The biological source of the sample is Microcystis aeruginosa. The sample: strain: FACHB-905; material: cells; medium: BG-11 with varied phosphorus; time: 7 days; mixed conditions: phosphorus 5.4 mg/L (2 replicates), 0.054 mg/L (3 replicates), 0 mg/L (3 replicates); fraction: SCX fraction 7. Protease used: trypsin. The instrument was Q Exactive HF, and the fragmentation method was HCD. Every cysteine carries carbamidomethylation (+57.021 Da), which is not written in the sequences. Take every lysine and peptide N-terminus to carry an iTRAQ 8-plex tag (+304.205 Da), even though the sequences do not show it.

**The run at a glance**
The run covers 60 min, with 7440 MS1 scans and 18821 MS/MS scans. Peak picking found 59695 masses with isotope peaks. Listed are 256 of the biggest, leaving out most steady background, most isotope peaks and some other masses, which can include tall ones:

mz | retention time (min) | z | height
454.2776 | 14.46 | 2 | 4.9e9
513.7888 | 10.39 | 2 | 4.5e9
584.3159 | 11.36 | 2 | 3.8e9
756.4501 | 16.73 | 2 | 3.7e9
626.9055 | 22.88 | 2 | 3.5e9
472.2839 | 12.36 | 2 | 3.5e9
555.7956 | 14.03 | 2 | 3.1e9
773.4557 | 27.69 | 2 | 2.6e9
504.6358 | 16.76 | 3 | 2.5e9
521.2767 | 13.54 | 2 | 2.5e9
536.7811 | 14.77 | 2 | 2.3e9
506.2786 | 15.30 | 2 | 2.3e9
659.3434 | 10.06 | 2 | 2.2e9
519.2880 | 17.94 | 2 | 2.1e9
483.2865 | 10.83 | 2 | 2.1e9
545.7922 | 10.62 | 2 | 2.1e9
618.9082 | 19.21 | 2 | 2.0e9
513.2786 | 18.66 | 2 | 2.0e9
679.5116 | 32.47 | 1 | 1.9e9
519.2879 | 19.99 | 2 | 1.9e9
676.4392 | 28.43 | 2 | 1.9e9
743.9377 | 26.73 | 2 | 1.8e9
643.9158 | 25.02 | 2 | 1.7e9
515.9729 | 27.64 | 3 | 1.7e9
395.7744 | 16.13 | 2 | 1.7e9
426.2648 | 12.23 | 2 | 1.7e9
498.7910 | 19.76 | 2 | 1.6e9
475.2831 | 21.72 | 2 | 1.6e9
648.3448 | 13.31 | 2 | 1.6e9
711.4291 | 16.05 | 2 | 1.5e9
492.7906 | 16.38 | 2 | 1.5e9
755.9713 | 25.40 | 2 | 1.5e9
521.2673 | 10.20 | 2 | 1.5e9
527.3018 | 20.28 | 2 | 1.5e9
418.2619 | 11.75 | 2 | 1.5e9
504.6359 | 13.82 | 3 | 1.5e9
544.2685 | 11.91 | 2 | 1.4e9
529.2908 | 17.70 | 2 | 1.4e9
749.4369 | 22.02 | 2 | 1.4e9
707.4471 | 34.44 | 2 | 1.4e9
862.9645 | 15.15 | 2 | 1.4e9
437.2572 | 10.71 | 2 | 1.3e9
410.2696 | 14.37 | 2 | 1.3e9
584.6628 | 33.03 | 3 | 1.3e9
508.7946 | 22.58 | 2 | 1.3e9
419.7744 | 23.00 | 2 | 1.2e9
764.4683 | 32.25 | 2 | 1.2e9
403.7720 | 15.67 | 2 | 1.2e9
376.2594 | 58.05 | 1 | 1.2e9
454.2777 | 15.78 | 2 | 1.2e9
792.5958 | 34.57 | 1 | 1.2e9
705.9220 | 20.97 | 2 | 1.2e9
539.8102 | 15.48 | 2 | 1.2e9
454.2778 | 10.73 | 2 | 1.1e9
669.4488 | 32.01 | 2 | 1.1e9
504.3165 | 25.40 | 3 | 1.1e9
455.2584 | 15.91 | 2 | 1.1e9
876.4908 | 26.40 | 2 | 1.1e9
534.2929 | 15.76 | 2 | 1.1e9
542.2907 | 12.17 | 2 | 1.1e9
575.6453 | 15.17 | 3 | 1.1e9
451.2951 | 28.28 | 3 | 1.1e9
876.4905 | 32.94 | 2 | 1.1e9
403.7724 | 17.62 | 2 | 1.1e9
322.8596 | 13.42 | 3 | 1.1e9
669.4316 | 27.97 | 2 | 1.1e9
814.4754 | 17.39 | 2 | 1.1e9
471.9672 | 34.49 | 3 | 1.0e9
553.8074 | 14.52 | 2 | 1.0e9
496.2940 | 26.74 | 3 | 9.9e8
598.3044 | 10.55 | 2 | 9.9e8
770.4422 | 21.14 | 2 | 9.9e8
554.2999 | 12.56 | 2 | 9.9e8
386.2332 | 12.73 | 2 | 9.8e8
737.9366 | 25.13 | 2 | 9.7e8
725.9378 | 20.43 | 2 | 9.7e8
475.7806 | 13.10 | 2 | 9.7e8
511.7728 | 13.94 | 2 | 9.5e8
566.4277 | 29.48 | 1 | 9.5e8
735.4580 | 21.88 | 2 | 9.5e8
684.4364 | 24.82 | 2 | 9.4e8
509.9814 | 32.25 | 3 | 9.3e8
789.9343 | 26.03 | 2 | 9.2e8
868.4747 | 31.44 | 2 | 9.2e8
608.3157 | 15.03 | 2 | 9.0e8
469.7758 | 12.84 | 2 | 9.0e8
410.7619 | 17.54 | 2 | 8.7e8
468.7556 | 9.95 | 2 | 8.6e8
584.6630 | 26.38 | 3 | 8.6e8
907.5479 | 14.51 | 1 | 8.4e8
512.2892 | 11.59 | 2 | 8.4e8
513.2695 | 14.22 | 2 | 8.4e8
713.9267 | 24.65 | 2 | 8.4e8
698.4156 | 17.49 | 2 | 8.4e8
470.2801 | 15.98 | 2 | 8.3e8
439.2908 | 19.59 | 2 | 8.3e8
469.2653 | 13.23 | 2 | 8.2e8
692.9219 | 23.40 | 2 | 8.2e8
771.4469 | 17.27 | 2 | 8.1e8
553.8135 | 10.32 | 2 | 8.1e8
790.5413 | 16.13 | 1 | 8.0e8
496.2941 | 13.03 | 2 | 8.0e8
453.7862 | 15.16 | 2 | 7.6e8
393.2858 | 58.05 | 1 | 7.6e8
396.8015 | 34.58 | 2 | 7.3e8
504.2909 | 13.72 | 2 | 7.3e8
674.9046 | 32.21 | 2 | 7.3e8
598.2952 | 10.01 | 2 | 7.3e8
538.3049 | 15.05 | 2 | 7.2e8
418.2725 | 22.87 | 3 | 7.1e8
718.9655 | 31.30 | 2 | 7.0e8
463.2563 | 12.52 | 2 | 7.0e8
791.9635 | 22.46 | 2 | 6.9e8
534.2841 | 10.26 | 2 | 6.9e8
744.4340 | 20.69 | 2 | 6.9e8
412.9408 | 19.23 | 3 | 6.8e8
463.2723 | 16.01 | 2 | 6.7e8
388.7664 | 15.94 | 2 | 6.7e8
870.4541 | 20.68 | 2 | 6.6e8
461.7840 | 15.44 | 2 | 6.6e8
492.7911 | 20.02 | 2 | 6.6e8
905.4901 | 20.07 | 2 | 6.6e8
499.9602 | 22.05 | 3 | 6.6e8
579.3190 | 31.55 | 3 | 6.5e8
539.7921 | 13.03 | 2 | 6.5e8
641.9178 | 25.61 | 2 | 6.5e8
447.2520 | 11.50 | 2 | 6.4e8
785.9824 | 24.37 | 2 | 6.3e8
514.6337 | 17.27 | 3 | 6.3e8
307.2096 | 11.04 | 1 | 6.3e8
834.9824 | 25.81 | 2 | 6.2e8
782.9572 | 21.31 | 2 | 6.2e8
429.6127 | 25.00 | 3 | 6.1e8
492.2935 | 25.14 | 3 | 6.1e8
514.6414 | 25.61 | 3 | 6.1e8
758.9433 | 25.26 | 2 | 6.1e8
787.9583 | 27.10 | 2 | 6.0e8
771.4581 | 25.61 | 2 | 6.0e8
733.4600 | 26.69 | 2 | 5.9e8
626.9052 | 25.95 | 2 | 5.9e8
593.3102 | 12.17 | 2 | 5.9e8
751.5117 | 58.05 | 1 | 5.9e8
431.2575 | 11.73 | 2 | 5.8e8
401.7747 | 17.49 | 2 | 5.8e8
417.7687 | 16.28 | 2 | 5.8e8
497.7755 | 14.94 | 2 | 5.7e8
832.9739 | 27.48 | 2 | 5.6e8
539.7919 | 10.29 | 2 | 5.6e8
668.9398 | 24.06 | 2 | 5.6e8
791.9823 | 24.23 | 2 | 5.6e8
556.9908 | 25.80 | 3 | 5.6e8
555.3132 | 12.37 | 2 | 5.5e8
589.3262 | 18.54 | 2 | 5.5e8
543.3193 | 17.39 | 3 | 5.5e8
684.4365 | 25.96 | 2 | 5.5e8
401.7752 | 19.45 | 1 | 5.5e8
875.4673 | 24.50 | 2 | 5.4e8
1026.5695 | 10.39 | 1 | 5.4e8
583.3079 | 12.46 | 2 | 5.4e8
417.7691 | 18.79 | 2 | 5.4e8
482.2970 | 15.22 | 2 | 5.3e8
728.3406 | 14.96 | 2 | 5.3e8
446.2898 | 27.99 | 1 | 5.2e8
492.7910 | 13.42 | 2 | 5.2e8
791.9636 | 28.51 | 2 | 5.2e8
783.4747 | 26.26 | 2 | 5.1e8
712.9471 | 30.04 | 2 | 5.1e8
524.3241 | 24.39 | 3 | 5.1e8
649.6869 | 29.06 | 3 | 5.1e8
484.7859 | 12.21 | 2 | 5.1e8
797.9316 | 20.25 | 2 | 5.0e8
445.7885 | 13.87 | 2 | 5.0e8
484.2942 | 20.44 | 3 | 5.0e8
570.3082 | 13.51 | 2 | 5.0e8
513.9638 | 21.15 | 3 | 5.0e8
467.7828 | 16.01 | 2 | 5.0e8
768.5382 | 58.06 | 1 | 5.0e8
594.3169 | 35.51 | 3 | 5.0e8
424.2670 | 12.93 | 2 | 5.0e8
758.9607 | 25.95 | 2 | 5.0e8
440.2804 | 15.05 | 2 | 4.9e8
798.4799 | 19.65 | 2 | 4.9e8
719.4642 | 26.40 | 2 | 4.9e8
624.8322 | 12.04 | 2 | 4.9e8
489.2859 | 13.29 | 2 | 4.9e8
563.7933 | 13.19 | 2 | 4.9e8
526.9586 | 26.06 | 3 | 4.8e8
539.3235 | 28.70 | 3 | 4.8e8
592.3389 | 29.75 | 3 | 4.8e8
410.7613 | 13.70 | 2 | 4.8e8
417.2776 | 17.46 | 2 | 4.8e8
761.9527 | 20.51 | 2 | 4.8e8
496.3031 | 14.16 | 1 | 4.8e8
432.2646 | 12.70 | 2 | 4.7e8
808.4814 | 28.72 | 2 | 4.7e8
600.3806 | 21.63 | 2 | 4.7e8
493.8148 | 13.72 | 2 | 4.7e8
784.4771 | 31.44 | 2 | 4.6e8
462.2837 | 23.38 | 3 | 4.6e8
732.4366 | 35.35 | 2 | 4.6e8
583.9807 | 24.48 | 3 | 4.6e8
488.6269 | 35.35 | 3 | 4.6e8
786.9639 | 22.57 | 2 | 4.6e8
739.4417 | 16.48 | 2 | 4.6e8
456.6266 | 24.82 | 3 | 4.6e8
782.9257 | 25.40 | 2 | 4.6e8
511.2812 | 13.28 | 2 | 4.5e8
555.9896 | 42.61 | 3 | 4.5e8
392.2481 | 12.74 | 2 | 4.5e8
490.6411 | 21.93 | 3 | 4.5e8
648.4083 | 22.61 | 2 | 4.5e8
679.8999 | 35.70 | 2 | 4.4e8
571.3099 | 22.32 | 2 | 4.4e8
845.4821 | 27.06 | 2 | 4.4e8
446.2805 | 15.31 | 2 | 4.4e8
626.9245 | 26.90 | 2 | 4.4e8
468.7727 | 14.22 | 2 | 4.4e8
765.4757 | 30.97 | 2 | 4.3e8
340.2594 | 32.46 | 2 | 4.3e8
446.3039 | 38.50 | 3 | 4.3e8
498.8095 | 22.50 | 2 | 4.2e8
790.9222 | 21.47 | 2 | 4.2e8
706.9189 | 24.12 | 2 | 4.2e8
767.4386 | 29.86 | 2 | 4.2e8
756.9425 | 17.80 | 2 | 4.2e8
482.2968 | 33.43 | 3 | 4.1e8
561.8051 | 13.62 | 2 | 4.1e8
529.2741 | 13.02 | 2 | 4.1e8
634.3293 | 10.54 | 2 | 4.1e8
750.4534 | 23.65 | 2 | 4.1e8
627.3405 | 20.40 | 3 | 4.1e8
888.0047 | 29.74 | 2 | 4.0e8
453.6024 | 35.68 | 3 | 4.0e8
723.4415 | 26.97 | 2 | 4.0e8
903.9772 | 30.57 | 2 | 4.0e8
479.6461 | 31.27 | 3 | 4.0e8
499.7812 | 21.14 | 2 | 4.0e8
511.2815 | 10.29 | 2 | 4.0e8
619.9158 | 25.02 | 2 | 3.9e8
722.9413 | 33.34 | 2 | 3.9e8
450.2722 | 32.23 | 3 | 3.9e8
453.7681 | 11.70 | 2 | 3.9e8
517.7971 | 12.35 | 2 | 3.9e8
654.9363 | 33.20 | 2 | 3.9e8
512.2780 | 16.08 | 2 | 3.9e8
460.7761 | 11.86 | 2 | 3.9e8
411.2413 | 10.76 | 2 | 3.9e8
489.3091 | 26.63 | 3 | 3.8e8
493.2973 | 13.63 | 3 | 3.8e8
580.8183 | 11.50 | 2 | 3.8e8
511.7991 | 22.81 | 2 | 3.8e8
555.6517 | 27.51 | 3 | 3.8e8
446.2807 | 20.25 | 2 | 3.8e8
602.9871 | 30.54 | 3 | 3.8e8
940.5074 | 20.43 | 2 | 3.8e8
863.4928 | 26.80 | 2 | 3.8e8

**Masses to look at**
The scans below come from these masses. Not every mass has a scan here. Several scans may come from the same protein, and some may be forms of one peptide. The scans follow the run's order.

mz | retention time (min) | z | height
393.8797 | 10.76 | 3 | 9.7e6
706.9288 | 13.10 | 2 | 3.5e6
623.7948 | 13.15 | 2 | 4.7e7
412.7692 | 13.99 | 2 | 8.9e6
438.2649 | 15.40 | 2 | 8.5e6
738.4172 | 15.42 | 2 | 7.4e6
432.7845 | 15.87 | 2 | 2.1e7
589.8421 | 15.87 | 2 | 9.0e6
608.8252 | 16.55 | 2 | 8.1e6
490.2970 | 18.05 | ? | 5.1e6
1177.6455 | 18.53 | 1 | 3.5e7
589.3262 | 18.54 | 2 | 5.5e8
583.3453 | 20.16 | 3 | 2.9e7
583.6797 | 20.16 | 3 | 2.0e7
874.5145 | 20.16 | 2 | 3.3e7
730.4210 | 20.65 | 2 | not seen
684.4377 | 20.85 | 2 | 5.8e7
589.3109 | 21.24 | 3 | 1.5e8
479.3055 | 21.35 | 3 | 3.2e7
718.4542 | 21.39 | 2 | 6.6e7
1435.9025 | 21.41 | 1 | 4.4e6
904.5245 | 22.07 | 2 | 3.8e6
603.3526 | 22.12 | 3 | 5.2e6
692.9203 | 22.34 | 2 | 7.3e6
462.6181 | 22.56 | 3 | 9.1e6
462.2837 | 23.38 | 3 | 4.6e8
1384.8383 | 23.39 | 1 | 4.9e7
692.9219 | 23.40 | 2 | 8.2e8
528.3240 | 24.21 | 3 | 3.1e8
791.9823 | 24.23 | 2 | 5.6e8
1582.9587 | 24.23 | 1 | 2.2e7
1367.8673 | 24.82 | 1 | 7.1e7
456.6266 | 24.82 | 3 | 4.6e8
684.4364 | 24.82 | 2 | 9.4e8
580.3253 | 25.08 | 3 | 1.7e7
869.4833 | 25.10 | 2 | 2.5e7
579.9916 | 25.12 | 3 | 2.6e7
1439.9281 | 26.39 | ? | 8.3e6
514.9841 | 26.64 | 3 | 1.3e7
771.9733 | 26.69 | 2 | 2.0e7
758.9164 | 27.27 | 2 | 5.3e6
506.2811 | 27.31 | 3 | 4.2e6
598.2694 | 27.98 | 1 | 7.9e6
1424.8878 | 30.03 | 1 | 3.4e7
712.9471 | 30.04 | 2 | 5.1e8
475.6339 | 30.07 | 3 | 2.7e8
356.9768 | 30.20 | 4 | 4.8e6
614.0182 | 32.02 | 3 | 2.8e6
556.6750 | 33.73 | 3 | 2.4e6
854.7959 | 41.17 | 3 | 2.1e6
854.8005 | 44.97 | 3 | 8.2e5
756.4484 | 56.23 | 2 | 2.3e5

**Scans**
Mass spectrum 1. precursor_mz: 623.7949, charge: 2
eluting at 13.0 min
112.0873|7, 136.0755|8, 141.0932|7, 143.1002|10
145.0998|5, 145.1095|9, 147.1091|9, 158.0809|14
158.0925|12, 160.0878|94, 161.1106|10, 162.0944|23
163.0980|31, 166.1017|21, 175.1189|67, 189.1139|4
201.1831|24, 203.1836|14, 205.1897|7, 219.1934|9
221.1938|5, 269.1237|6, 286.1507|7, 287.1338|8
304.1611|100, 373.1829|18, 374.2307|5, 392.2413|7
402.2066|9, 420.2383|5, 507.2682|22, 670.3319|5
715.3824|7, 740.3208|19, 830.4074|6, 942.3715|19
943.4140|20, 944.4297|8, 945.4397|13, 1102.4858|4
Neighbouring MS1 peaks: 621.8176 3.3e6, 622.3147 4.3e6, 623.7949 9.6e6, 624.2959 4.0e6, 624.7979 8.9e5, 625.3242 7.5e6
Proposed sequence: SDYTGDER (99%)
Protein: Periplasmic protein (MAE_02320, B0JM37)
Annotation:
mz,ion
112.0873,imm(R-NH3)
136.0755,imm(Y)
158.0925,y1-NH3
175.1189,y1
286.1507,y2-H2O
287.1338,y2-NH3
304.1611,y2
392.2413,b1
507.2682,b2
670.3319,b3
740.3208,y6
943.4140,b6

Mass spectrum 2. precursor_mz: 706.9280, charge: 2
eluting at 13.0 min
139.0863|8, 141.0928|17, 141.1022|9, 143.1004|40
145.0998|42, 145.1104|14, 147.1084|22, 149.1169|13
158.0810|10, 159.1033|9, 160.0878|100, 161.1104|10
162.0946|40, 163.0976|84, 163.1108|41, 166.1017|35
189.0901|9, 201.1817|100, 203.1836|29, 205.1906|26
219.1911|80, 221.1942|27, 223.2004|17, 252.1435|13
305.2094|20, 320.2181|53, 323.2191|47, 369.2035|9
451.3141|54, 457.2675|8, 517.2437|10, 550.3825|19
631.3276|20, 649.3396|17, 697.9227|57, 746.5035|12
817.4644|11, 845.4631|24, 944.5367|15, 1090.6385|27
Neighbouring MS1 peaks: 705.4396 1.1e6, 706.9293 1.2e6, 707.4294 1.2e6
Proposed sequence: TSSSPVVK (90%)
Annotation:
mz,ion
451.3141,y1
550.3825,y2
649.3396,b4-H2O
697.9227,prec-H2O^2+
746.5035,y4
845.4631,b6-H2O
944.5367,b7-H2O

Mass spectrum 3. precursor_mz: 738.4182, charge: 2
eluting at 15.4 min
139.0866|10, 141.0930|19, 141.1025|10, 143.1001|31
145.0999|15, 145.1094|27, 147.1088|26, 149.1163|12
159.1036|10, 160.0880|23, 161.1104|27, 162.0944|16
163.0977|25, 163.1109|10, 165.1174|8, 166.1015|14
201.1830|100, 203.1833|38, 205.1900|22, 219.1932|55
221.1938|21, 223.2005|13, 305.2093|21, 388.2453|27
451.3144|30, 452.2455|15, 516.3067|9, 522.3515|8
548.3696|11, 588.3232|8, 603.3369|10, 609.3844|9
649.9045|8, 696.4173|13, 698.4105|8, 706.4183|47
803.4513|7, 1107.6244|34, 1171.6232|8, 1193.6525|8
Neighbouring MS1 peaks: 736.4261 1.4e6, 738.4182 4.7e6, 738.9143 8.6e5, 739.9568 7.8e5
Proposed sequence: M(+15.99)QSLSSAK (90%)
Protein: Phycobilisome small rod linker polypeptide (cpcD, B0JT34)
Annotation:
mz,ion
305.2093,cleaved tag
451.3144,y1
452.2455,b1
516.3067,b2-CH4SO
522.3515,y2
603.3369,b3-CH4SO
609.3844,y3
696.4173,y4
706.4183,prec-CH4SO^2+
803.4513,b5-CH4SO

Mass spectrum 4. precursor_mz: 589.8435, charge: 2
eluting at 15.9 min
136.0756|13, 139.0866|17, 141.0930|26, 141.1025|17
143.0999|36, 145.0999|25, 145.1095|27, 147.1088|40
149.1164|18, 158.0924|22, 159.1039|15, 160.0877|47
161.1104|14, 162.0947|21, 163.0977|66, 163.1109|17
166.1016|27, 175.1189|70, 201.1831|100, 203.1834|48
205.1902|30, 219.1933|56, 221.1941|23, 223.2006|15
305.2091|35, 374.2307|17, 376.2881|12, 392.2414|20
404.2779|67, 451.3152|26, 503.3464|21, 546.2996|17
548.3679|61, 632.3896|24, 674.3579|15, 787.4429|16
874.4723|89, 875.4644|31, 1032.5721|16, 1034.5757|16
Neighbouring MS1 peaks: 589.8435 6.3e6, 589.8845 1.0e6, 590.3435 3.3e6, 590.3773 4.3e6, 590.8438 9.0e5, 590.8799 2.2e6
Proposed sequence: SLQGSGGLR (99%)
Protein: Mce/MlaD domain-containing protein (MAE_35560, B0JNE8)
Annotation:
mz,ion
158.0924,y1-NH3
175.1189,y1
392.2414,b1
546.2996,y6
674.3579,y7
787.4429,y8

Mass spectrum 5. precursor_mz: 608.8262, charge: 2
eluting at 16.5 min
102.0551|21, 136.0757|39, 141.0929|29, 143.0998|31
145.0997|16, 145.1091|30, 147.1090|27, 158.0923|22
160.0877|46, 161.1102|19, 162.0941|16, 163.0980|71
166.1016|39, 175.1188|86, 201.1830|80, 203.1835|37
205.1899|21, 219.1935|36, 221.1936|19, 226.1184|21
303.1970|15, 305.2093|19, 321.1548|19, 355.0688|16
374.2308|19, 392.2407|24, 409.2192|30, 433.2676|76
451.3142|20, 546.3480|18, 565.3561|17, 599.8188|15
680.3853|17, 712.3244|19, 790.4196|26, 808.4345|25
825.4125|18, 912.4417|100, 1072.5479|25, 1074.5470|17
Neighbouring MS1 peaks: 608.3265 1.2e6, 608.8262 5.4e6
Proposed sequence: SLSSEAYR (98%)
Protein: Uncharacterized protein (MAE_37550, B0JPK3)
Annotation:
mz,ion
102.0551,imm(E)
136.0757,imm(Y)
158.0923,y1-NH3
175.1188,y1
321.1548,y2-NH3
392.2407,b1
409.2192,y3
599.8188,prec-H2O^2+
712.3244,y6
790.4196,b5-H2O
808.4345,b5
825.4125,y7

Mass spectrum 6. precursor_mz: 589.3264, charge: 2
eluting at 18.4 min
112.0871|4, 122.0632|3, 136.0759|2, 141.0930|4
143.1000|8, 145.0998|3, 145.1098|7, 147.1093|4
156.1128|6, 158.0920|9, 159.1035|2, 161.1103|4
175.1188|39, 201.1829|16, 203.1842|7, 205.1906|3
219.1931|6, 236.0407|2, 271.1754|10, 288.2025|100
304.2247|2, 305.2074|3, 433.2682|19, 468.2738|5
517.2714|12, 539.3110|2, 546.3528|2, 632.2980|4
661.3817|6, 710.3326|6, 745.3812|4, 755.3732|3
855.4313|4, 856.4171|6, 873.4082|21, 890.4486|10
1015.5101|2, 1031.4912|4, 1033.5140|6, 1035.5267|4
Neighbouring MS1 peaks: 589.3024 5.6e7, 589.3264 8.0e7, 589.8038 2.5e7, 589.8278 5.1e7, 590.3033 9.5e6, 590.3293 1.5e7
Proposed sequence: QLDNDLR (98%)
Protein: Gas vesicle protein C (gvpC, B0JPL0)
Annotation:
mz,ion
112.0871,imm(R-NH3)
158.0920,y1-NH3
175.1188,y1
271.1754,y2-NH3
288.2025,y2
433.2682,b1
517.2714,y4
546.3528,b2
632.2980,y5
661.3817,b3
745.3812,y6
890.4486,b5

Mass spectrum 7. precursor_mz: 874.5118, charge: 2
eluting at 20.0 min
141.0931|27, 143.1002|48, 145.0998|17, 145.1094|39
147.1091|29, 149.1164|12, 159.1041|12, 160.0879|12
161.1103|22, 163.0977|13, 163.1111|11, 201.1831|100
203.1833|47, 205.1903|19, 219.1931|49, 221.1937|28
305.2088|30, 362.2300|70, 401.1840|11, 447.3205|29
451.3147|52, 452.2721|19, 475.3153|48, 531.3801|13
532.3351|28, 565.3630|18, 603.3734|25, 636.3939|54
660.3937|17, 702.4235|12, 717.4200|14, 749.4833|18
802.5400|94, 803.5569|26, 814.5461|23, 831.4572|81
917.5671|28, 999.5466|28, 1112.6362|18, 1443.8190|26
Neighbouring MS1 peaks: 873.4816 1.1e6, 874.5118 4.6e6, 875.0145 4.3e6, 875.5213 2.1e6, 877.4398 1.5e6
Proposed sequence: GLGAGGNPAIGQK (99%)
Protein: Cell division protein FtsZ (ftsZ, B0JIG6)
Annotation:
mz,ion
305.2088,cleaved tag
362.2300,b1
447.3205,a2
451.3147,y1
475.3153,b2
532.3351,b3
603.3734,b4
636.3939,y3
660.3937,b5
717.4200,b6
749.4833,y4
831.4572,b7
917.5671,y6
999.5466,b9
1112.6362,b10

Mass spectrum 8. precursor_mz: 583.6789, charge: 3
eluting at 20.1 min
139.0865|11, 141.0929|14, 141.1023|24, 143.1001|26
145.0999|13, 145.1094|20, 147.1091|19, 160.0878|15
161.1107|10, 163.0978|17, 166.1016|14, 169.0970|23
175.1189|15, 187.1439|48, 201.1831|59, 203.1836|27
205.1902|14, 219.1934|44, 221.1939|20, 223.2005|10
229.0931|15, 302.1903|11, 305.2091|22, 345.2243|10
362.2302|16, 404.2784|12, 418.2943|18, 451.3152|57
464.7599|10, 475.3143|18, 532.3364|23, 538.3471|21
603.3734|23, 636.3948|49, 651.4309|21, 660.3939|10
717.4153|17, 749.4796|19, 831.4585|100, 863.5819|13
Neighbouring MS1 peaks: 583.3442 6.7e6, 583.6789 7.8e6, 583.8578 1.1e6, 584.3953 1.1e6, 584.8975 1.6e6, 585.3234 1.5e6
Proposed sequence: GLGAGGNPAIGQK via the M+1 peak (99%)
Protein: Cell division protein FtsZ (ftsZ, B0JIG6)
Annotation:
mz,ion
229.0931,int(GGN)
305.2091,cleaved tag
362.2302,b1
451.3152,y1
475.3143,b2
532.3364,b3
603.3734,b4
636.3948,y3
660.3939,b5
717.4153,b6
749.4796,y4
831.4585,b7

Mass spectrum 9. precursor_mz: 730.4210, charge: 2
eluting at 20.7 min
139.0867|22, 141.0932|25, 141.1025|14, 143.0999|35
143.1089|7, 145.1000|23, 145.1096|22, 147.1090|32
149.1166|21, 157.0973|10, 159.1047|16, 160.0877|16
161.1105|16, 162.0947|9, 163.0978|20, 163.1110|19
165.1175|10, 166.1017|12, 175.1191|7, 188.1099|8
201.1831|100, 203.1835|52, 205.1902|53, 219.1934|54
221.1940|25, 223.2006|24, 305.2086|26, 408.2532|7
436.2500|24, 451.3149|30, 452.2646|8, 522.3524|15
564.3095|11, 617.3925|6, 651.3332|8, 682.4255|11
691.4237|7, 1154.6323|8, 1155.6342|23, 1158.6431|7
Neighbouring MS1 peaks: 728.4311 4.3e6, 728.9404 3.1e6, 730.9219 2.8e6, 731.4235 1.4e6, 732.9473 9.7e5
Compared with scan 3, the neutral mass is about 15.99 Da lighter. Shared peaks include that scan's y1 and y2. Shifted by that mass: that scan's b1 to 436.2500.
Proposed sequence: MQSLSSAK (90%)
Protein: Phycobilisome small rod linker polypeptide (cpcD, B0JT34)
Annotation:
mz,ion
305.2086,cleaved tag
408.2532,a1
436.2500,b1
451.3149,y1
522.3524,y2
564.3095,b2
651.3332,b3

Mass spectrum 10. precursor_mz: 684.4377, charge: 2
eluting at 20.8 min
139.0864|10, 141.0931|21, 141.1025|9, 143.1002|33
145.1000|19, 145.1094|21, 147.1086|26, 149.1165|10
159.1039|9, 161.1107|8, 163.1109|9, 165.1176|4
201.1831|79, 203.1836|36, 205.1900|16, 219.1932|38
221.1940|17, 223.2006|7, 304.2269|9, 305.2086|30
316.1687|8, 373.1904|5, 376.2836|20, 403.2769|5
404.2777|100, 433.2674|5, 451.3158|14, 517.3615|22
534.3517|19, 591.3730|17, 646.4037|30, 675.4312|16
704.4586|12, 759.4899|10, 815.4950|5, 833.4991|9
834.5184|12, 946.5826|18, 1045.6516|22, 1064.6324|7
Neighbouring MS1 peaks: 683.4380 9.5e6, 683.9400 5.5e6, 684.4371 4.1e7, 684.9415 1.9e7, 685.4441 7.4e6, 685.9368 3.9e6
Proposed sequence: VIELGTK (95%)
Protein: Phycobiliprotein ApcE (apcE, B0JW16)
Annotation:
mz,ion
305.2086,cleaved tag
376.2836,a1
404.2777,b1
451.3158,y1
517.3615,b2
534.3517,y2-H2O
591.3730,y3-H2O
646.4037,b3
675.4312,prec-H2O^2+
704.4586,y4-H2O
759.4899,b4
833.4991,y5-H2O
946.5826,y6-H2O

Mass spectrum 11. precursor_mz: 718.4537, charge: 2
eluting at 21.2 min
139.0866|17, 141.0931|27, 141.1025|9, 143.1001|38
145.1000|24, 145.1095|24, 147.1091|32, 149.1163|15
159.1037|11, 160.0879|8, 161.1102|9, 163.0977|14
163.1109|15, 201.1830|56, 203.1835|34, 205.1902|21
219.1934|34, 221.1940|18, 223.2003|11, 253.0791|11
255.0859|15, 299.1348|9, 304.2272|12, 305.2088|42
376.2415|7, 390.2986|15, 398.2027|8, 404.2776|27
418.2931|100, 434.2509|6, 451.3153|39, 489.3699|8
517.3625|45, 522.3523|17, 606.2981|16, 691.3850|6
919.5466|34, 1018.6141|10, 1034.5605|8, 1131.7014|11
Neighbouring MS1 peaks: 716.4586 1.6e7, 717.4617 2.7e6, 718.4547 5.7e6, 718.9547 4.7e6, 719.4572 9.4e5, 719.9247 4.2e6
Proposed sequence: IVPSNVAK (98%)
Protein: Cell division protein FtsZ (ftsZ, B0JIG6)
Annotation:
mz,ion
299.1348,int(PSN)
305.2088,cleaved tag
390.2986,a1
398.2027,int(VPSN)
418.2931,b1
451.3153,y1
489.3699,a2
517.3625,b2
522.3523,y2
919.5466,y6
1018.6141,y7

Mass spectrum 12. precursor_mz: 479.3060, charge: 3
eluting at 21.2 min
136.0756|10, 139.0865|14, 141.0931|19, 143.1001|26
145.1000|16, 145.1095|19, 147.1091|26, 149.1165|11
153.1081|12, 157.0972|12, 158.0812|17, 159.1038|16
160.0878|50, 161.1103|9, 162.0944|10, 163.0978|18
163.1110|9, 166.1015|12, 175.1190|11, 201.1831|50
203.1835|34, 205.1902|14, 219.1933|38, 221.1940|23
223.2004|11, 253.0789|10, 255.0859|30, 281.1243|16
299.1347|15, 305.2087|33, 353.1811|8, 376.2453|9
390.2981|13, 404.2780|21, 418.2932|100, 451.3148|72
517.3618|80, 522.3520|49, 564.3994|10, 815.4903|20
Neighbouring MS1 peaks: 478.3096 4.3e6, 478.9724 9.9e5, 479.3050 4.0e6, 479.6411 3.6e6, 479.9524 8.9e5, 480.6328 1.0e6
Same neutral mass as scan 11, at another charge and at about the same time. Recurring here: scan 11's b1, b2, y1 and y2.
Proposed sequence: IVPSNVAK (99%)
Protein: Cell division protein FtsZ (ftsZ, B0JIG6)
Annotation:
mz,ion
281.1243,int(PSN-H2O)
299.1347,int(PSN)
305.2087,cleaved tag
390.2981,a1
418.2932,b1
451.3148,y1
517.3618,b2
522.3520,y2
815.4903,b5

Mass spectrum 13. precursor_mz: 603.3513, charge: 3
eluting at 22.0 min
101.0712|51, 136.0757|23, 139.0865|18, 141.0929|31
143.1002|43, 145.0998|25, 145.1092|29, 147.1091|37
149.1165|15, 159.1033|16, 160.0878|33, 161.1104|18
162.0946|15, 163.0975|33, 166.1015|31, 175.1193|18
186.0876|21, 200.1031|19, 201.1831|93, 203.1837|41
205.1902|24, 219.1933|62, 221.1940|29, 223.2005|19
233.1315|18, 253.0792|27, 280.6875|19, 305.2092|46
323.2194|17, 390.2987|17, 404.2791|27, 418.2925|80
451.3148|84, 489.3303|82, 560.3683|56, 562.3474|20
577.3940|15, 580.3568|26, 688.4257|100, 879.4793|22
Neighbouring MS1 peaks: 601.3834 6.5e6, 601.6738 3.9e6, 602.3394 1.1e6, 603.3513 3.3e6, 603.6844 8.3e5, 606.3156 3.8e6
Proposed sequence: LAAQIQGGGQEK (99%)
Protein: cysteine desulfurase (MAE_58390, B0JIV3)
Annotation:
mz,ion
101.0712,imm(Q)
305.2092,cleaved tag
390.2987,a1
418.2925,b1
451.3148,y1
489.3303,b2
560.3683,b3
562.3474,y2-H2O
580.3568,y2
688.4257,b4
879.4793,y6

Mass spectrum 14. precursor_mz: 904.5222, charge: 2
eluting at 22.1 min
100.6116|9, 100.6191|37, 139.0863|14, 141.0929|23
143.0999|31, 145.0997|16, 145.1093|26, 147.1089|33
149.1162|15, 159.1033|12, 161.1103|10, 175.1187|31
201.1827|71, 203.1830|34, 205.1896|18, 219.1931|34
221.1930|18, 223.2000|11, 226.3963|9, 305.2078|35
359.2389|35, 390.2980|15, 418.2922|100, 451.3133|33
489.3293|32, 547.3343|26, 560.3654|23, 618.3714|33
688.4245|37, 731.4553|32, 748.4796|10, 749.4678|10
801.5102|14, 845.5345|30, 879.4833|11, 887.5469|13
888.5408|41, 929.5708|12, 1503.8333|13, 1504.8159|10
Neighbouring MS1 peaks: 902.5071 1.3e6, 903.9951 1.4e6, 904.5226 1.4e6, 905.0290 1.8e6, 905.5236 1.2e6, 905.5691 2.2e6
Same neutral mass as scan 13, at another charge and at about the same time. Shared peaks include scan 13's b1, b2, b3, b4, y1 and y6.
Proposed sequence: LAAQIQGGGQEK (99%)
Protein: cysteine desulfurase (MAE_58390, B0JIV3)
Annotation:
mz,ion
305.2078,cleaved tag
390.2980,a1
418.2922,b1
451.3133,y1
489.3293,b2
560.3654,b3
688.4245,b4
801.5102,b5
879.4833,y6
929.5708,b6

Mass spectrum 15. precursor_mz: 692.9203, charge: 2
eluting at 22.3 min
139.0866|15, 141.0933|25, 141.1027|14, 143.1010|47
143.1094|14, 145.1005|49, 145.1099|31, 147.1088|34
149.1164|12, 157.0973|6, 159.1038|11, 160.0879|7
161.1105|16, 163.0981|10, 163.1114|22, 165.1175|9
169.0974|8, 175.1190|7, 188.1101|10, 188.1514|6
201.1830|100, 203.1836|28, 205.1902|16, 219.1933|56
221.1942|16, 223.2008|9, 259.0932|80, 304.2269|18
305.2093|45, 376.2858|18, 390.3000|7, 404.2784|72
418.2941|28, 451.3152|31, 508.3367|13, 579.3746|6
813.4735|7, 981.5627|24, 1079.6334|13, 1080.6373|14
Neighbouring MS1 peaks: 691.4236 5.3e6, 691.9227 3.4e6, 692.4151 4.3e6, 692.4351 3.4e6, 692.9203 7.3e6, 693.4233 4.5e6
Proposed sequence: VPAFSAGK (98%)
Protein: DNA binding protein HU (MAE_41130, B0JR66)
Annotation:
mz,ion
305.2093,cleaved tag
376.2858,a1
404.2784,b1
451.3152,y1
508.3367,y2
579.3746,y3
813.4735,y5
981.5627,y7

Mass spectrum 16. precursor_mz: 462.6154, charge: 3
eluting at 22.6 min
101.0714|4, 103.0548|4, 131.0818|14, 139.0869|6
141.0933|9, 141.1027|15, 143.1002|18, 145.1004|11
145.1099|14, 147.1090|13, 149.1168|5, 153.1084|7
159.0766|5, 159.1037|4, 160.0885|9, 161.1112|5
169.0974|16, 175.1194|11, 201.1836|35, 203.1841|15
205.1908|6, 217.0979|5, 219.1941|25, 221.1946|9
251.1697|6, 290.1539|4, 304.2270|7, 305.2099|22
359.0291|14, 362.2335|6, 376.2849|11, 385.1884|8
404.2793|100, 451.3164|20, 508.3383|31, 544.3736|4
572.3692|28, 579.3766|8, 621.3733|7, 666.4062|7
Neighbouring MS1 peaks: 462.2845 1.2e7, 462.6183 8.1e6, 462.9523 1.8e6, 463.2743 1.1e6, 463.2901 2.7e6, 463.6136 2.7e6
Proposed sequence: VPAFSAGK via the M+1 peak (99%)
Protein: DNA binding protein HU (MAE_41130, B0JR66)
Annotation:
mz,ion
305.2099,cleaved tag
376.2849,a1
404.2793,b1
451.3164,y1
508.3383,y2
544.3736,a3
572.3692,b3
579.3766,y3
666.4062,y4

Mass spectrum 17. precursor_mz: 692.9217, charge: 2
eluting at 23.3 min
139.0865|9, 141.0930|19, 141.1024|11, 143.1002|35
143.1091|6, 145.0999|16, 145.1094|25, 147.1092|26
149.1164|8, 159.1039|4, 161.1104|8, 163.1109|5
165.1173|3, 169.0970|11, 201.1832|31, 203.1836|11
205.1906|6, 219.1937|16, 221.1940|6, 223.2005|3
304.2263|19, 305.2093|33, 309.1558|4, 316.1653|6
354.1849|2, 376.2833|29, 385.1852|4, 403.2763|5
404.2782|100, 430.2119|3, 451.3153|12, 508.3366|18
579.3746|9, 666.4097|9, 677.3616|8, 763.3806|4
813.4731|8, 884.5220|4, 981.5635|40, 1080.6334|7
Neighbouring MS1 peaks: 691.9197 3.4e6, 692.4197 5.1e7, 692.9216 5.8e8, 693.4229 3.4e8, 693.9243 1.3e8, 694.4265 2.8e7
Same precursor as scan 15. The peaks in common include that scan's b1, y1, y2, y3, y5 and y7.
Proposed sequence: VPAFSAGK (99%)
Protein: DNA binding protein HU (MAE_41130, B0JR66)
Annotation:
mz,ion
305.2093,cleaved tag
316.1653,int(PAF)
376.2833,a1
404.2782,b1
451.3153,y1
508.3366,y2
579.3746,y3
666.4097,y4
813.4731,y5
981.5635,y7

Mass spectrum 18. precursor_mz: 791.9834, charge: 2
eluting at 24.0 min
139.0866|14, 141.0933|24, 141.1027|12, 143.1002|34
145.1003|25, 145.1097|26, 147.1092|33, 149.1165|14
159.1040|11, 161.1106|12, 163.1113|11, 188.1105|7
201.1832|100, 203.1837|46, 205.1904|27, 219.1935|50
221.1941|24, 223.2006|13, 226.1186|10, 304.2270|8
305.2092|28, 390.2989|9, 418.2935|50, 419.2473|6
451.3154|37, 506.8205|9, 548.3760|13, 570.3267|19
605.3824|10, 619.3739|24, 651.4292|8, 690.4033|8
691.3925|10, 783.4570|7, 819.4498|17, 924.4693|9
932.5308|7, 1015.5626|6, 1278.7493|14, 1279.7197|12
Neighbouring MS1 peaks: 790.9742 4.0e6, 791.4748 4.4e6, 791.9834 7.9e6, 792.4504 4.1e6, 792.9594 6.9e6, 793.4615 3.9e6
Proposed sequence: LSNAEITVK (99%)
Protein: Phycobiliprotein ApcE (apcE, B0JW16)
Annotation:
mz,ion
305.2092,cleaved tag
390.2989,a1
418.2935,b1
451.3154,y1
619.3739,b3
651.4292,y3
690.4033,b4
819.4498,b5
932.5308,b6
1015.5626,b7-H2O

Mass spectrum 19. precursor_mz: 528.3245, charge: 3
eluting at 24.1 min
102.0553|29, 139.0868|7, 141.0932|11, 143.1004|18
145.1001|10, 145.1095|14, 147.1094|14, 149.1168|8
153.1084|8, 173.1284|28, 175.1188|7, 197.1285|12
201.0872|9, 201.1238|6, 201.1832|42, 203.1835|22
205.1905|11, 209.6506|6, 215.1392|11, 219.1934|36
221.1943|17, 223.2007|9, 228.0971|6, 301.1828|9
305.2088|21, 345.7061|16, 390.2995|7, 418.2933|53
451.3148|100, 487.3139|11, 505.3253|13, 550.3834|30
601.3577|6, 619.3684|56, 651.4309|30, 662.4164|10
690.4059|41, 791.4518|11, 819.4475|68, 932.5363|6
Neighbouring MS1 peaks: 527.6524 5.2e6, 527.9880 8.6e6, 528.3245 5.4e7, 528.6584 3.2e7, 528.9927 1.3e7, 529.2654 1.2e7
Same neutral mass as scan 18, at another charge and at about the same time. Recurring here: scan 18's b1, b3, b4, b5, b6, y1 and y3.
Proposed sequence: LSNAEITVK (99%)
Protein: Phycobiliprotein ApcE (apcE, B0JW16)
Annotation:
mz,ion
102.0553,imm(E)
173.1284,int(TV-CO)
197.1285,int(IT-H2O)
201.0872,int(AE)
201.1238,int(TV)
215.1392,int(IT)
305.2088,cleaved tag
390.2995,a1
418.2933,b1
451.3148,y1
487.3139,b2-H2O
505.3253,b2
550.3834,y2
601.3577,b3-H2O
619.3684,b3
651.4309,y3
690.4059,b4
791.4518,a5
819.4475,b5
932.5363,b6

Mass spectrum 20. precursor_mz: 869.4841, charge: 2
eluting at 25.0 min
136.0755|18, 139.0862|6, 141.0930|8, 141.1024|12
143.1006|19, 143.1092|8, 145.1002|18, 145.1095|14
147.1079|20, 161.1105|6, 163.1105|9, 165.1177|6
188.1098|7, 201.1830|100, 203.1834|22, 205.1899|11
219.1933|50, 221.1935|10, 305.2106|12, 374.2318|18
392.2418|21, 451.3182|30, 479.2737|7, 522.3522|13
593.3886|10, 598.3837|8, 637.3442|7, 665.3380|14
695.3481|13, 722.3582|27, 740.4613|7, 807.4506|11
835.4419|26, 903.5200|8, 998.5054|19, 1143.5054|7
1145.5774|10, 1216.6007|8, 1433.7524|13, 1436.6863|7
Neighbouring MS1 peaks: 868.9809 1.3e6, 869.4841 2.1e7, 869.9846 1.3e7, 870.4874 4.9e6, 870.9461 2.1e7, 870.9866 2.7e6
Proposed sequence: SSGEGIYFAAK (99%)
Protein: Geranylgeranyl reductase (chlP, B0JWT7)
Annotation:
mz,ion
136.0755,imm(Y)
305.2106,cleaved tag
392.2418,b1
451.3182,y1
479.2737,b2
522.3522,y2
593.3886,y3
637.3442,a4
665.3380,b4
722.3582,b5
740.4613,y4
807.4506,a6
835.4419,b6
903.5200,y5
998.5054,b7
1145.5774,b8
1216.6007,b9

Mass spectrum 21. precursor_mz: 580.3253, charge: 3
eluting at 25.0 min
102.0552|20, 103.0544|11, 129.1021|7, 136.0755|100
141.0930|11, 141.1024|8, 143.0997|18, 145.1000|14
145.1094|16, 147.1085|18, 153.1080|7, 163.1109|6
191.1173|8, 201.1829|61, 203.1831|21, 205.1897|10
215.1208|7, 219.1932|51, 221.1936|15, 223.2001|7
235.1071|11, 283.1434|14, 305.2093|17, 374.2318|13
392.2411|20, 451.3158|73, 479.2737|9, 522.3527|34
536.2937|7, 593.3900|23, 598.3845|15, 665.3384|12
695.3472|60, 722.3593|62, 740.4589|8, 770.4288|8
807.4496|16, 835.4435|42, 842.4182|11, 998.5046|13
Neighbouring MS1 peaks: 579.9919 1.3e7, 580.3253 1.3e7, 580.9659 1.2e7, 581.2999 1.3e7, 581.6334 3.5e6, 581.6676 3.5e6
Proposed sequence: SSGEGIYFAAK via the M+1 peak (99%)
Protein: Geranylgeranyl reductase (chlP, B0JWT7)
Annotation:
mz,ion
102.0552,imm(E)
136.0755,imm(Y)
305.2093,cleaved tag
392.2411,b1
451.3158,y1
479.2737,b2
522.3527,y2
536.2937,b3
593.3900,y3
665.3384,b4
722.3593,b5
740.4589,y4
807.4496,a6
835.4435,b6
998.5046,b7

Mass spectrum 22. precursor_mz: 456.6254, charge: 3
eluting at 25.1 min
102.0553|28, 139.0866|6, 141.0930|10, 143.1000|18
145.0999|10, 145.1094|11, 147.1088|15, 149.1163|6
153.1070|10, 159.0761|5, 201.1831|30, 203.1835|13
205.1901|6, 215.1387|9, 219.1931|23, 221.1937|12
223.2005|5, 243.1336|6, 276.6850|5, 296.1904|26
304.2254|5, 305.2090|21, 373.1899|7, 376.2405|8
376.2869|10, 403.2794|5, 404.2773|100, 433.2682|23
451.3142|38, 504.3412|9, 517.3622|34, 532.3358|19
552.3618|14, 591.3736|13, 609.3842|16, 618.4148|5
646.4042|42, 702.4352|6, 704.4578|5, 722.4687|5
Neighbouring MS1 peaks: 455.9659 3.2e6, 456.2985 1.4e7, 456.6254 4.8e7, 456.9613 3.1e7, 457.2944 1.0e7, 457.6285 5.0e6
Same neutral mass as scan 10, at another charge, but 4 min later. Shared peaks include that scan's b1, b2, b3 and y1.
Proposed sequence: VIELGTK (99%)
Protein: Phycobiliprotein ApcE (apcE, B0JW16)
Annotation:
mz,ion
102.0553,imm(E)
159.0761,int(GT)
215.1387,int(IE-CO)
243.1336,int(IE)
276.6850,y2^2+
296.1904,y3-H2O^2+
305.2090,cleaved tag
376.2869,a1
404.2773,b1
451.3142,y1
517.3622,b2
552.3618,y2
591.3736,y3-H2O
609.3842,y3
618.4148,a3
646.4042,b3
704.4578,y4-H2O
722.4687,y4

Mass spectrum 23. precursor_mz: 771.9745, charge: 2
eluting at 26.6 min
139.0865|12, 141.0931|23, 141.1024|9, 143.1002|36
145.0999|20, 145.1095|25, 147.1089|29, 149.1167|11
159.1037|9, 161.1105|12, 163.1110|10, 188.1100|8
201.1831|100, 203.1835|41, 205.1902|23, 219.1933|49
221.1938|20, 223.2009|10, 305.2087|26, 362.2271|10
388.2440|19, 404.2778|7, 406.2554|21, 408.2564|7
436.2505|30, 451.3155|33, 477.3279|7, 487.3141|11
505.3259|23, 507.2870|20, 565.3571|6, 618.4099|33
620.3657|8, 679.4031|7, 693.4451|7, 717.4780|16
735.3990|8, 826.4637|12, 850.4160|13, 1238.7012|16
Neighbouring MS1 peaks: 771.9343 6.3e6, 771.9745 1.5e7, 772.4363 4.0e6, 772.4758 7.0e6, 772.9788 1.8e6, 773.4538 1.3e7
Proposed sequence: TVLVFNNK (99%)
Protein: Putative flavin-containing monoamine oxidase (MAE_40250, B0JQX8)
Annotation:
mz,ion
305.2087,cleaved tag
406.2554,b1
451.3155,y1
477.3279,a2
487.3141,b2-H2O
505.3259,b2
565.3571,y2
618.4099,b3
679.4031,y3
717.4780,b4
826.4637,y4

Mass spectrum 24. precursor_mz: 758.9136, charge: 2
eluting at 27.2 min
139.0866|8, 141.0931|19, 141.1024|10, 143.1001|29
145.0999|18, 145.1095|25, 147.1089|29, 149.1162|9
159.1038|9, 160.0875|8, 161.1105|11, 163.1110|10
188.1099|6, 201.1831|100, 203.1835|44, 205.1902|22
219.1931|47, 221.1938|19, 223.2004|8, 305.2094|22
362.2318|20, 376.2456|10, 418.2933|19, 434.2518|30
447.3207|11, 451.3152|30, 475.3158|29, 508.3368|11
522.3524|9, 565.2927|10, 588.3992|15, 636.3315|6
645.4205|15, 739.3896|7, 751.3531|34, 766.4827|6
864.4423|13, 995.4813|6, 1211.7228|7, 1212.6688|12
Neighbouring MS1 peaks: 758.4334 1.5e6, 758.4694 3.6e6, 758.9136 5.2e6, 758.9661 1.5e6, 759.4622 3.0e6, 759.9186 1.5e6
Proposed sequence: EMADIMAK (99%)
Protein: Uncharacterized protein (MAE_25730, B0JI97)
Annotation:
mz,ion
305.2094,cleaved tag
434.2518,b1
451.3152,y1
522.3524,y2
565.2927,b2
636.3315,b3
751.3531,b4
766.4827,y4
864.4423,b5
995.4813,b6

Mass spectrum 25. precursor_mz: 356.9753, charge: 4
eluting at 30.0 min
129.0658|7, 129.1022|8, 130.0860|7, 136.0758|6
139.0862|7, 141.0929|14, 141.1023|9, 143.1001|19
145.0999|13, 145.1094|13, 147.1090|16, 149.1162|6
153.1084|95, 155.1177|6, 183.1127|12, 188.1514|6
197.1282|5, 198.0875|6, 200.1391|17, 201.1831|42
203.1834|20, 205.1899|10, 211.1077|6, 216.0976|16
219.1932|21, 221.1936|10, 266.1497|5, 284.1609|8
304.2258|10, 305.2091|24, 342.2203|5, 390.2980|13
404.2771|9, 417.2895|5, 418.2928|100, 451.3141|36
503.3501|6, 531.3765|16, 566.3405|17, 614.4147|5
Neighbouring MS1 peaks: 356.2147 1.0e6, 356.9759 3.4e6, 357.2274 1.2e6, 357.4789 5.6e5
Proposed sequence: LLTNLDK (90%)
Protein: Phycobiliprotein ApcE (apcE, B0JW16)
Annotation:
mz,ion
390.2980,a1
418.2928,b1
451.3141,y1
531.3765,b2
566.3405,y2
614.4147,b3-H2O

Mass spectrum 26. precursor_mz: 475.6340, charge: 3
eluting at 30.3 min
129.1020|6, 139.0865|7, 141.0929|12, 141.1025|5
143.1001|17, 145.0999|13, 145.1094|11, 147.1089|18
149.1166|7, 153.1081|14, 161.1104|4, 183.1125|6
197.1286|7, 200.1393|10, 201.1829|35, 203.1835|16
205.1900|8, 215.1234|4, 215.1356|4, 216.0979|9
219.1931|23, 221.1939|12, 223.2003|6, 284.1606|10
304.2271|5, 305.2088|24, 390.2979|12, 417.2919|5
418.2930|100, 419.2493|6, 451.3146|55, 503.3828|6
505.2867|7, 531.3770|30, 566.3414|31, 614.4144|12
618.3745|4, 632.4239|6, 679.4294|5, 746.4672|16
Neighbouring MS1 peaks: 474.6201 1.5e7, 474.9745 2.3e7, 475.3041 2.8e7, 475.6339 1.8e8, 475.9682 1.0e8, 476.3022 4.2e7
The same neutral mass as scan 25, at another charge and at about the same time. The peaks in common include scan 25's b1, b2, y1 and y2.
Proposed sequence: LLTNLDK (99%)
Protein: Phycobiliprotein ApcE (apcE, B0JW16)
Annotation:
mz,ion
197.1286,int(LT-H2O)
215.1356,int(LT)
216.0979,int(TN)
305.2088,cleaved tag
390.2979,a1
418.2930,b1
451.3146,y1
503.3828,a2
531.3770,b2
566.3414,y2
614.4144,b3-H2O
632.4239,b3
679.4294,y3
746.4672,b4

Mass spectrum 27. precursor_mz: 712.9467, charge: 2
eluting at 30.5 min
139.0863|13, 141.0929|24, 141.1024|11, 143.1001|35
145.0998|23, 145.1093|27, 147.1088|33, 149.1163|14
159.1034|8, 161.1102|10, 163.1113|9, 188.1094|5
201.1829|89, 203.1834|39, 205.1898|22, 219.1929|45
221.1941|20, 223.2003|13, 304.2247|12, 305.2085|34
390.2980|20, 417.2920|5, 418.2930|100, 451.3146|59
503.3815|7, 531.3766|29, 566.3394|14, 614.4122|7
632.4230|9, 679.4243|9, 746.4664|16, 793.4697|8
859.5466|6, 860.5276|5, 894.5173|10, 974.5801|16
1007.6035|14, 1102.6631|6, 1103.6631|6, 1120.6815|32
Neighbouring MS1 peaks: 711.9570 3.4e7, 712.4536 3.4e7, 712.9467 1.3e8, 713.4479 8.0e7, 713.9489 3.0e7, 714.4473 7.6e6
The same neutral mass as scan 26, in a different charge state and at about the same time. Recurring here: that scan's b1, b2, b3, b4, y1, y2 and y3.
Proposed sequence: LLTNLDK (99%)
Protein: Phycobiliprotein ApcE (apcE, B0JW16)
Annotation:
mz,ion
305.2085,cleaved tag
390.2980,a1
418.2930,b1
451.3146,y1
503.3815,a2
531.3766,b2
566.3394,y2
614.4122,b3-H2O
632.4230,b3
679.4243,y3
746.4664,b4
793.4697,y4
859.5466,b5
894.5173,y5
974.5801,b6
1007.6035,y6

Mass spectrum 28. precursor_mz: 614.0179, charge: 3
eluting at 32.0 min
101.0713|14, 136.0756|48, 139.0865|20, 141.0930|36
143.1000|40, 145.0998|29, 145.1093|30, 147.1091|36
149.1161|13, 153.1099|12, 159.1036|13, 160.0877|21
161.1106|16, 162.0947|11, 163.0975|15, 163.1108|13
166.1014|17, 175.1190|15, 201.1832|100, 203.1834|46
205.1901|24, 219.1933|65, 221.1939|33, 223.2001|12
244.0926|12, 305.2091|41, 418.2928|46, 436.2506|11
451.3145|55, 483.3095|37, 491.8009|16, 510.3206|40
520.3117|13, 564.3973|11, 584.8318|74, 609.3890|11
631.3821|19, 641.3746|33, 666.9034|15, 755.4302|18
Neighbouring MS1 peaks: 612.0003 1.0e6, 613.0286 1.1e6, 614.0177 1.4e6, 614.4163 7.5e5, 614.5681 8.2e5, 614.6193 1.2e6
Proposed sequence: MNKGELIDQIA (80%)
Protein: DNA binding protein HU (MAE_41130, B0JR66), if the peptide is right
Annotation:
mz,ion
101.0713,imm(Q)
436.2506,b1
491.8009,b3^2+
520.3117,b4^2+
584.8318,b5^2+
641.3746,b6^2+
755.4302,b8^2+

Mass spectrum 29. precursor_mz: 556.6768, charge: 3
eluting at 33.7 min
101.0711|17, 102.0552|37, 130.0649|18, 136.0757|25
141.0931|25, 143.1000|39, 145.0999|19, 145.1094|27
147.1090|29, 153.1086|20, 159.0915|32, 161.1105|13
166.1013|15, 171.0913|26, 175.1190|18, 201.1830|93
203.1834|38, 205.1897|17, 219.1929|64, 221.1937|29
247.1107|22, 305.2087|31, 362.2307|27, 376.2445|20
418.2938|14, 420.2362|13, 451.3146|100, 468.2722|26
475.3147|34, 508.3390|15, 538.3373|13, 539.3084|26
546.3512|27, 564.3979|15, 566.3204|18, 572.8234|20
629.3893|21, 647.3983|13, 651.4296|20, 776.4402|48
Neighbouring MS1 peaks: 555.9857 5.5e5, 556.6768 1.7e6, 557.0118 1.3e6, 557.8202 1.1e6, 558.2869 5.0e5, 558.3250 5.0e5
Proposed sequence: GLATEIQSLK (99%)
Protein: Uncharacterized protein (MAE_49570, B0JW36)
Annotation:
mz,ion
101.0711,imm(Q)
102.0552,imm(E)
305.2087,cleaved tag
362.2307,b1
451.3146,y1
475.3147,b2
546.3512,b3
564.3979,y2
629.3893,b4-H2O
647.3983,b4
651.4296,y3
776.4402,b5

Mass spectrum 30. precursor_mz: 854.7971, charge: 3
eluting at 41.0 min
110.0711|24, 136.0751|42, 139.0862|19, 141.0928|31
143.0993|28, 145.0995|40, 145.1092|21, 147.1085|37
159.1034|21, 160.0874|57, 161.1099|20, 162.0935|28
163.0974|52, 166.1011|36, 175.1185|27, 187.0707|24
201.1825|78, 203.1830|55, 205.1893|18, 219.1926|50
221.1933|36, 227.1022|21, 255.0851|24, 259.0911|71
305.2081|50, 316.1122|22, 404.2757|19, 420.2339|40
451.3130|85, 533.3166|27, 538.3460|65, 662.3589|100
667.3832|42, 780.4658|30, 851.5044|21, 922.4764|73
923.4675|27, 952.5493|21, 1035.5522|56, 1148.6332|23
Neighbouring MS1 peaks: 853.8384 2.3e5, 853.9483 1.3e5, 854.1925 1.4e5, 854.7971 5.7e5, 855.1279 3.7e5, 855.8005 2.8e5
Proposed sequence: DLEPYIIN(+0.98)AEFTALESK (45%); or DLEPYIINAEFTALESK via the M+1 peak (45%)
The extra dalton could be deamidation or an isotope peak.
Protein: Phycobiliprotein ApcE (apcE, B0JW16)
Annotation (best match):
mz,ion
136.0751,imm(Y)
187.0707,int(N(+0.98)A)
305.2081,cleaved tag
316.1122,int(N(+0.98)AE)
420.2339,b1
451.3130,y1
533.3166,b2
538.3460,y2
662.3589,b3
667.3832,y3
780.4658,y4
851.5044,y5
922.4764,b5
952.5493,y6
1035.5522,b6
1148.6332,b7

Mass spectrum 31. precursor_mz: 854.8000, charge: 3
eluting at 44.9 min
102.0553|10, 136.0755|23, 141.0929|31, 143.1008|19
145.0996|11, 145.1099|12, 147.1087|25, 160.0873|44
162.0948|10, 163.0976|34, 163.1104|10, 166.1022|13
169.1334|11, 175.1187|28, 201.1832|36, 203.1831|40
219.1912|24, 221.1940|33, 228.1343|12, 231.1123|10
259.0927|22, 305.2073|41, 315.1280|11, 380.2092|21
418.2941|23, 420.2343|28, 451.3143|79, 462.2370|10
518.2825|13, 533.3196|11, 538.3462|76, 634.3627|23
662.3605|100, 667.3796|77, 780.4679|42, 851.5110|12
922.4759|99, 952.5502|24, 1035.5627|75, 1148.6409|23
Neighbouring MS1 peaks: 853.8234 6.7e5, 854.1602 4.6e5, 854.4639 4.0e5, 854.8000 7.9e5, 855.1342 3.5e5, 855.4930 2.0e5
Proposed sequence: DLEPYIINAEFTALESK via the M+1 peak (90%); or DLEPYIIN(+0.98)AEFTALESK (10%)
The extra dalton could be deamidation or an isotope peak.
Protein: Phycobiliprotein ApcE (apcE, B0JW16)
Annotation (best match):
mz,ion
102.0553,imm(E)
136.0755,imm(Y)
228.1343,int(IN)
305.2073,cleaved tag
315.1280,int(NAE)
420.2343,b1
451.3143,y1
533.3196,b2
538.3462,y2
634.3627,a3
662.3605,b3
667.3796,y3
780.4679,y4
851.5110,y5
922.4759,b5
952.5502,y6
1035.5627,b6
1148.6409,b7

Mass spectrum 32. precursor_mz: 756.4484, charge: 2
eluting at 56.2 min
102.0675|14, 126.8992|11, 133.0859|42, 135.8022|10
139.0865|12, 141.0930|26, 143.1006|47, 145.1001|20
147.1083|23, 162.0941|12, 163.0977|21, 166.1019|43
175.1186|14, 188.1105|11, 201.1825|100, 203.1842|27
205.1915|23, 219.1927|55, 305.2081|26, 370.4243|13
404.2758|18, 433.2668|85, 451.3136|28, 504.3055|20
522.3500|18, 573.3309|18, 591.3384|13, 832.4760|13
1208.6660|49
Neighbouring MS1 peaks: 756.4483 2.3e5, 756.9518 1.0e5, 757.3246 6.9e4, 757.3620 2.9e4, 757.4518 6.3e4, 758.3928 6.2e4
Proposed sequence: no reliable match

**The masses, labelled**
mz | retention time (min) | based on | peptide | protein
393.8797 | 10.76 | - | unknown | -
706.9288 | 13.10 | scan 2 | TSSSPVVK | -
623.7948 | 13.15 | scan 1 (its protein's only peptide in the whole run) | SDYTGDER | Periplasmic protein (B0JM37) (rests on one peptide)
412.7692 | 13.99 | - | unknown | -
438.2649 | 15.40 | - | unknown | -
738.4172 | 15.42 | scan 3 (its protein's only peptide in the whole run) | M(+15.99)QSLSSAK | cpcD (rests on one peptide)
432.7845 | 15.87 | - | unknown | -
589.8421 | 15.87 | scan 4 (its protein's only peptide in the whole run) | SLQGSGGLR | Mce/MlaD domain-containing protein (B0JNE8) (rests on one peptide)
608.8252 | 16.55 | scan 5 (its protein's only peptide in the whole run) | SLSSEAYR | Uncharacterized protein (B0JPK3) (rests on one peptide)
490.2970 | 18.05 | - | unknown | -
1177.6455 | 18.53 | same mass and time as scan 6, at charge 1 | QLDNDLR | gvpC
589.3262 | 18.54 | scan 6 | QLDNDLR | gvpC
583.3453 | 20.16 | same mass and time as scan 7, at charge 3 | GLGAGGNPAIGQK | ftsZ
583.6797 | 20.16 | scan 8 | GLGAGGNPAIGQK via the M+1 peak | ftsZ
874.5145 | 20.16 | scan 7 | GLGAGGNPAIGQK | ftsZ
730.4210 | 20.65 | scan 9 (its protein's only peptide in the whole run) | MQSLSSAK | cpcD (rests on one peptide)
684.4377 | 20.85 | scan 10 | VIELGTK | apcE
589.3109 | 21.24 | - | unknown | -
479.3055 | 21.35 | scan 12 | IVPSNVAK | ftsZ
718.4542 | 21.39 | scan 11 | IVPSNVAK | ftsZ
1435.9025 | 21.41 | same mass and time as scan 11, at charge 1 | IVPSNVAK | ftsZ
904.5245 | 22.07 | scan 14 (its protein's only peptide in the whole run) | LAAQIQGGGQEK | cysteine desulfurase (B0JIV3) (rests on one peptide)
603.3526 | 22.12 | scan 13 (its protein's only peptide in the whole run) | LAAQIQGGGQEK | cysteine desulfurase (B0JIV3) (rests on one peptide)
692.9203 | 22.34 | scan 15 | VPAFSAGK | DNA binding protein HU (B0JR66)
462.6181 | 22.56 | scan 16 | VPAFSAGK via the M+1 peak | DNA binding protein HU (B0JR66)
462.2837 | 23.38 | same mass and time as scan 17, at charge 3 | VPAFSAGK | DNA binding protein HU (B0JR66)
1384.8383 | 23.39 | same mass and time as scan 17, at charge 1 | VPAFSAGK | DNA binding protein HU (B0JR66)
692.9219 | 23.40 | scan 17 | VPAFSAGK | DNA binding protein HU (B0JR66)
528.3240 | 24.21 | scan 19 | LSNAEITVK | apcE
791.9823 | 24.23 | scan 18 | LSNAEITVK | apcE
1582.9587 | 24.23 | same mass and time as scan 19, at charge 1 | LSNAEITVK | apcE
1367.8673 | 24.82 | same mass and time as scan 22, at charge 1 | VIELGTK | apcE
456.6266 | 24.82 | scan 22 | VIELGTK | apcE
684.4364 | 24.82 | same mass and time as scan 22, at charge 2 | VIELGTK | apcE
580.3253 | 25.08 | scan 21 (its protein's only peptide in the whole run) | SSGEGIYFAAK via the M+1 peak | chlP (rests on one peptide)
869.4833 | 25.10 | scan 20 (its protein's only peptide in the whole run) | SSGEGIYFAAK | chlP (rests on one peptide)
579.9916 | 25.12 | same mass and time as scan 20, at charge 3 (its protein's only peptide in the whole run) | SSGEGIYFAAK | chlP (rests on one peptide)
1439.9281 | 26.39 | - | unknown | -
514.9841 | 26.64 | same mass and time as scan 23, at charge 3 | TVLVFNNK | Putative flavin-containing monoamine oxidase (B0JQX8)
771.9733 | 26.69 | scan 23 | TVLVFNNK | Putative flavin-containing monoamine oxidase (B0JQX8)
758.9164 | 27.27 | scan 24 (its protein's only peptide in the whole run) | EMADIMAK | Uncharacterized protein (B0JI97) (rests on one peptide)
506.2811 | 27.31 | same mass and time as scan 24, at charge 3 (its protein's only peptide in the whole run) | EMADIMAK | Uncharacterized protein (B0JI97) (rests on one peptide)
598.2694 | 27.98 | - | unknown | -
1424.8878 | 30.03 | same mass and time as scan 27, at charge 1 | LLTNLDK | apcE
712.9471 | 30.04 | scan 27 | LLTNLDK | apcE
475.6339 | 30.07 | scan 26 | LLTNLDK | apcE
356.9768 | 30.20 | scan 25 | LLTNLDK | apcE
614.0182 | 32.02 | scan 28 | MNKGELIDQIA (uncertain) | DNA binding protein HU (B0JR66), if the peptide is right
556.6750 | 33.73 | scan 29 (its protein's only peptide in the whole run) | GLATEIQSLK | Uncharacterized protein (B0JW36) (rests on one peptide)
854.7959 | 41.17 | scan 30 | DLEPYIIN(+0.98)AEFTALESK (uncertain) | apcE
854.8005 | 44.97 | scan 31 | DLEPYIINAEFTALESK via the M+1 peak | apcE
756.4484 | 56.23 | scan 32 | unknown | -

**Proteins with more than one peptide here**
- Scans 7, 8, 11 and 12: 2 peptides of Cell division protein FtsZ (ftsZ, B0JIG6). These scans cover residues 58-65 and 120-132 of its 415 residues.
- Scans 10, 18, 19, 22, 25, 26, 27, 30 and 31: 4 peptides of Phycobiliprotein ApcE (apcE, B0JW16). These scans cover residues 731-737, 755-780 and 805-811 of its 901 residues.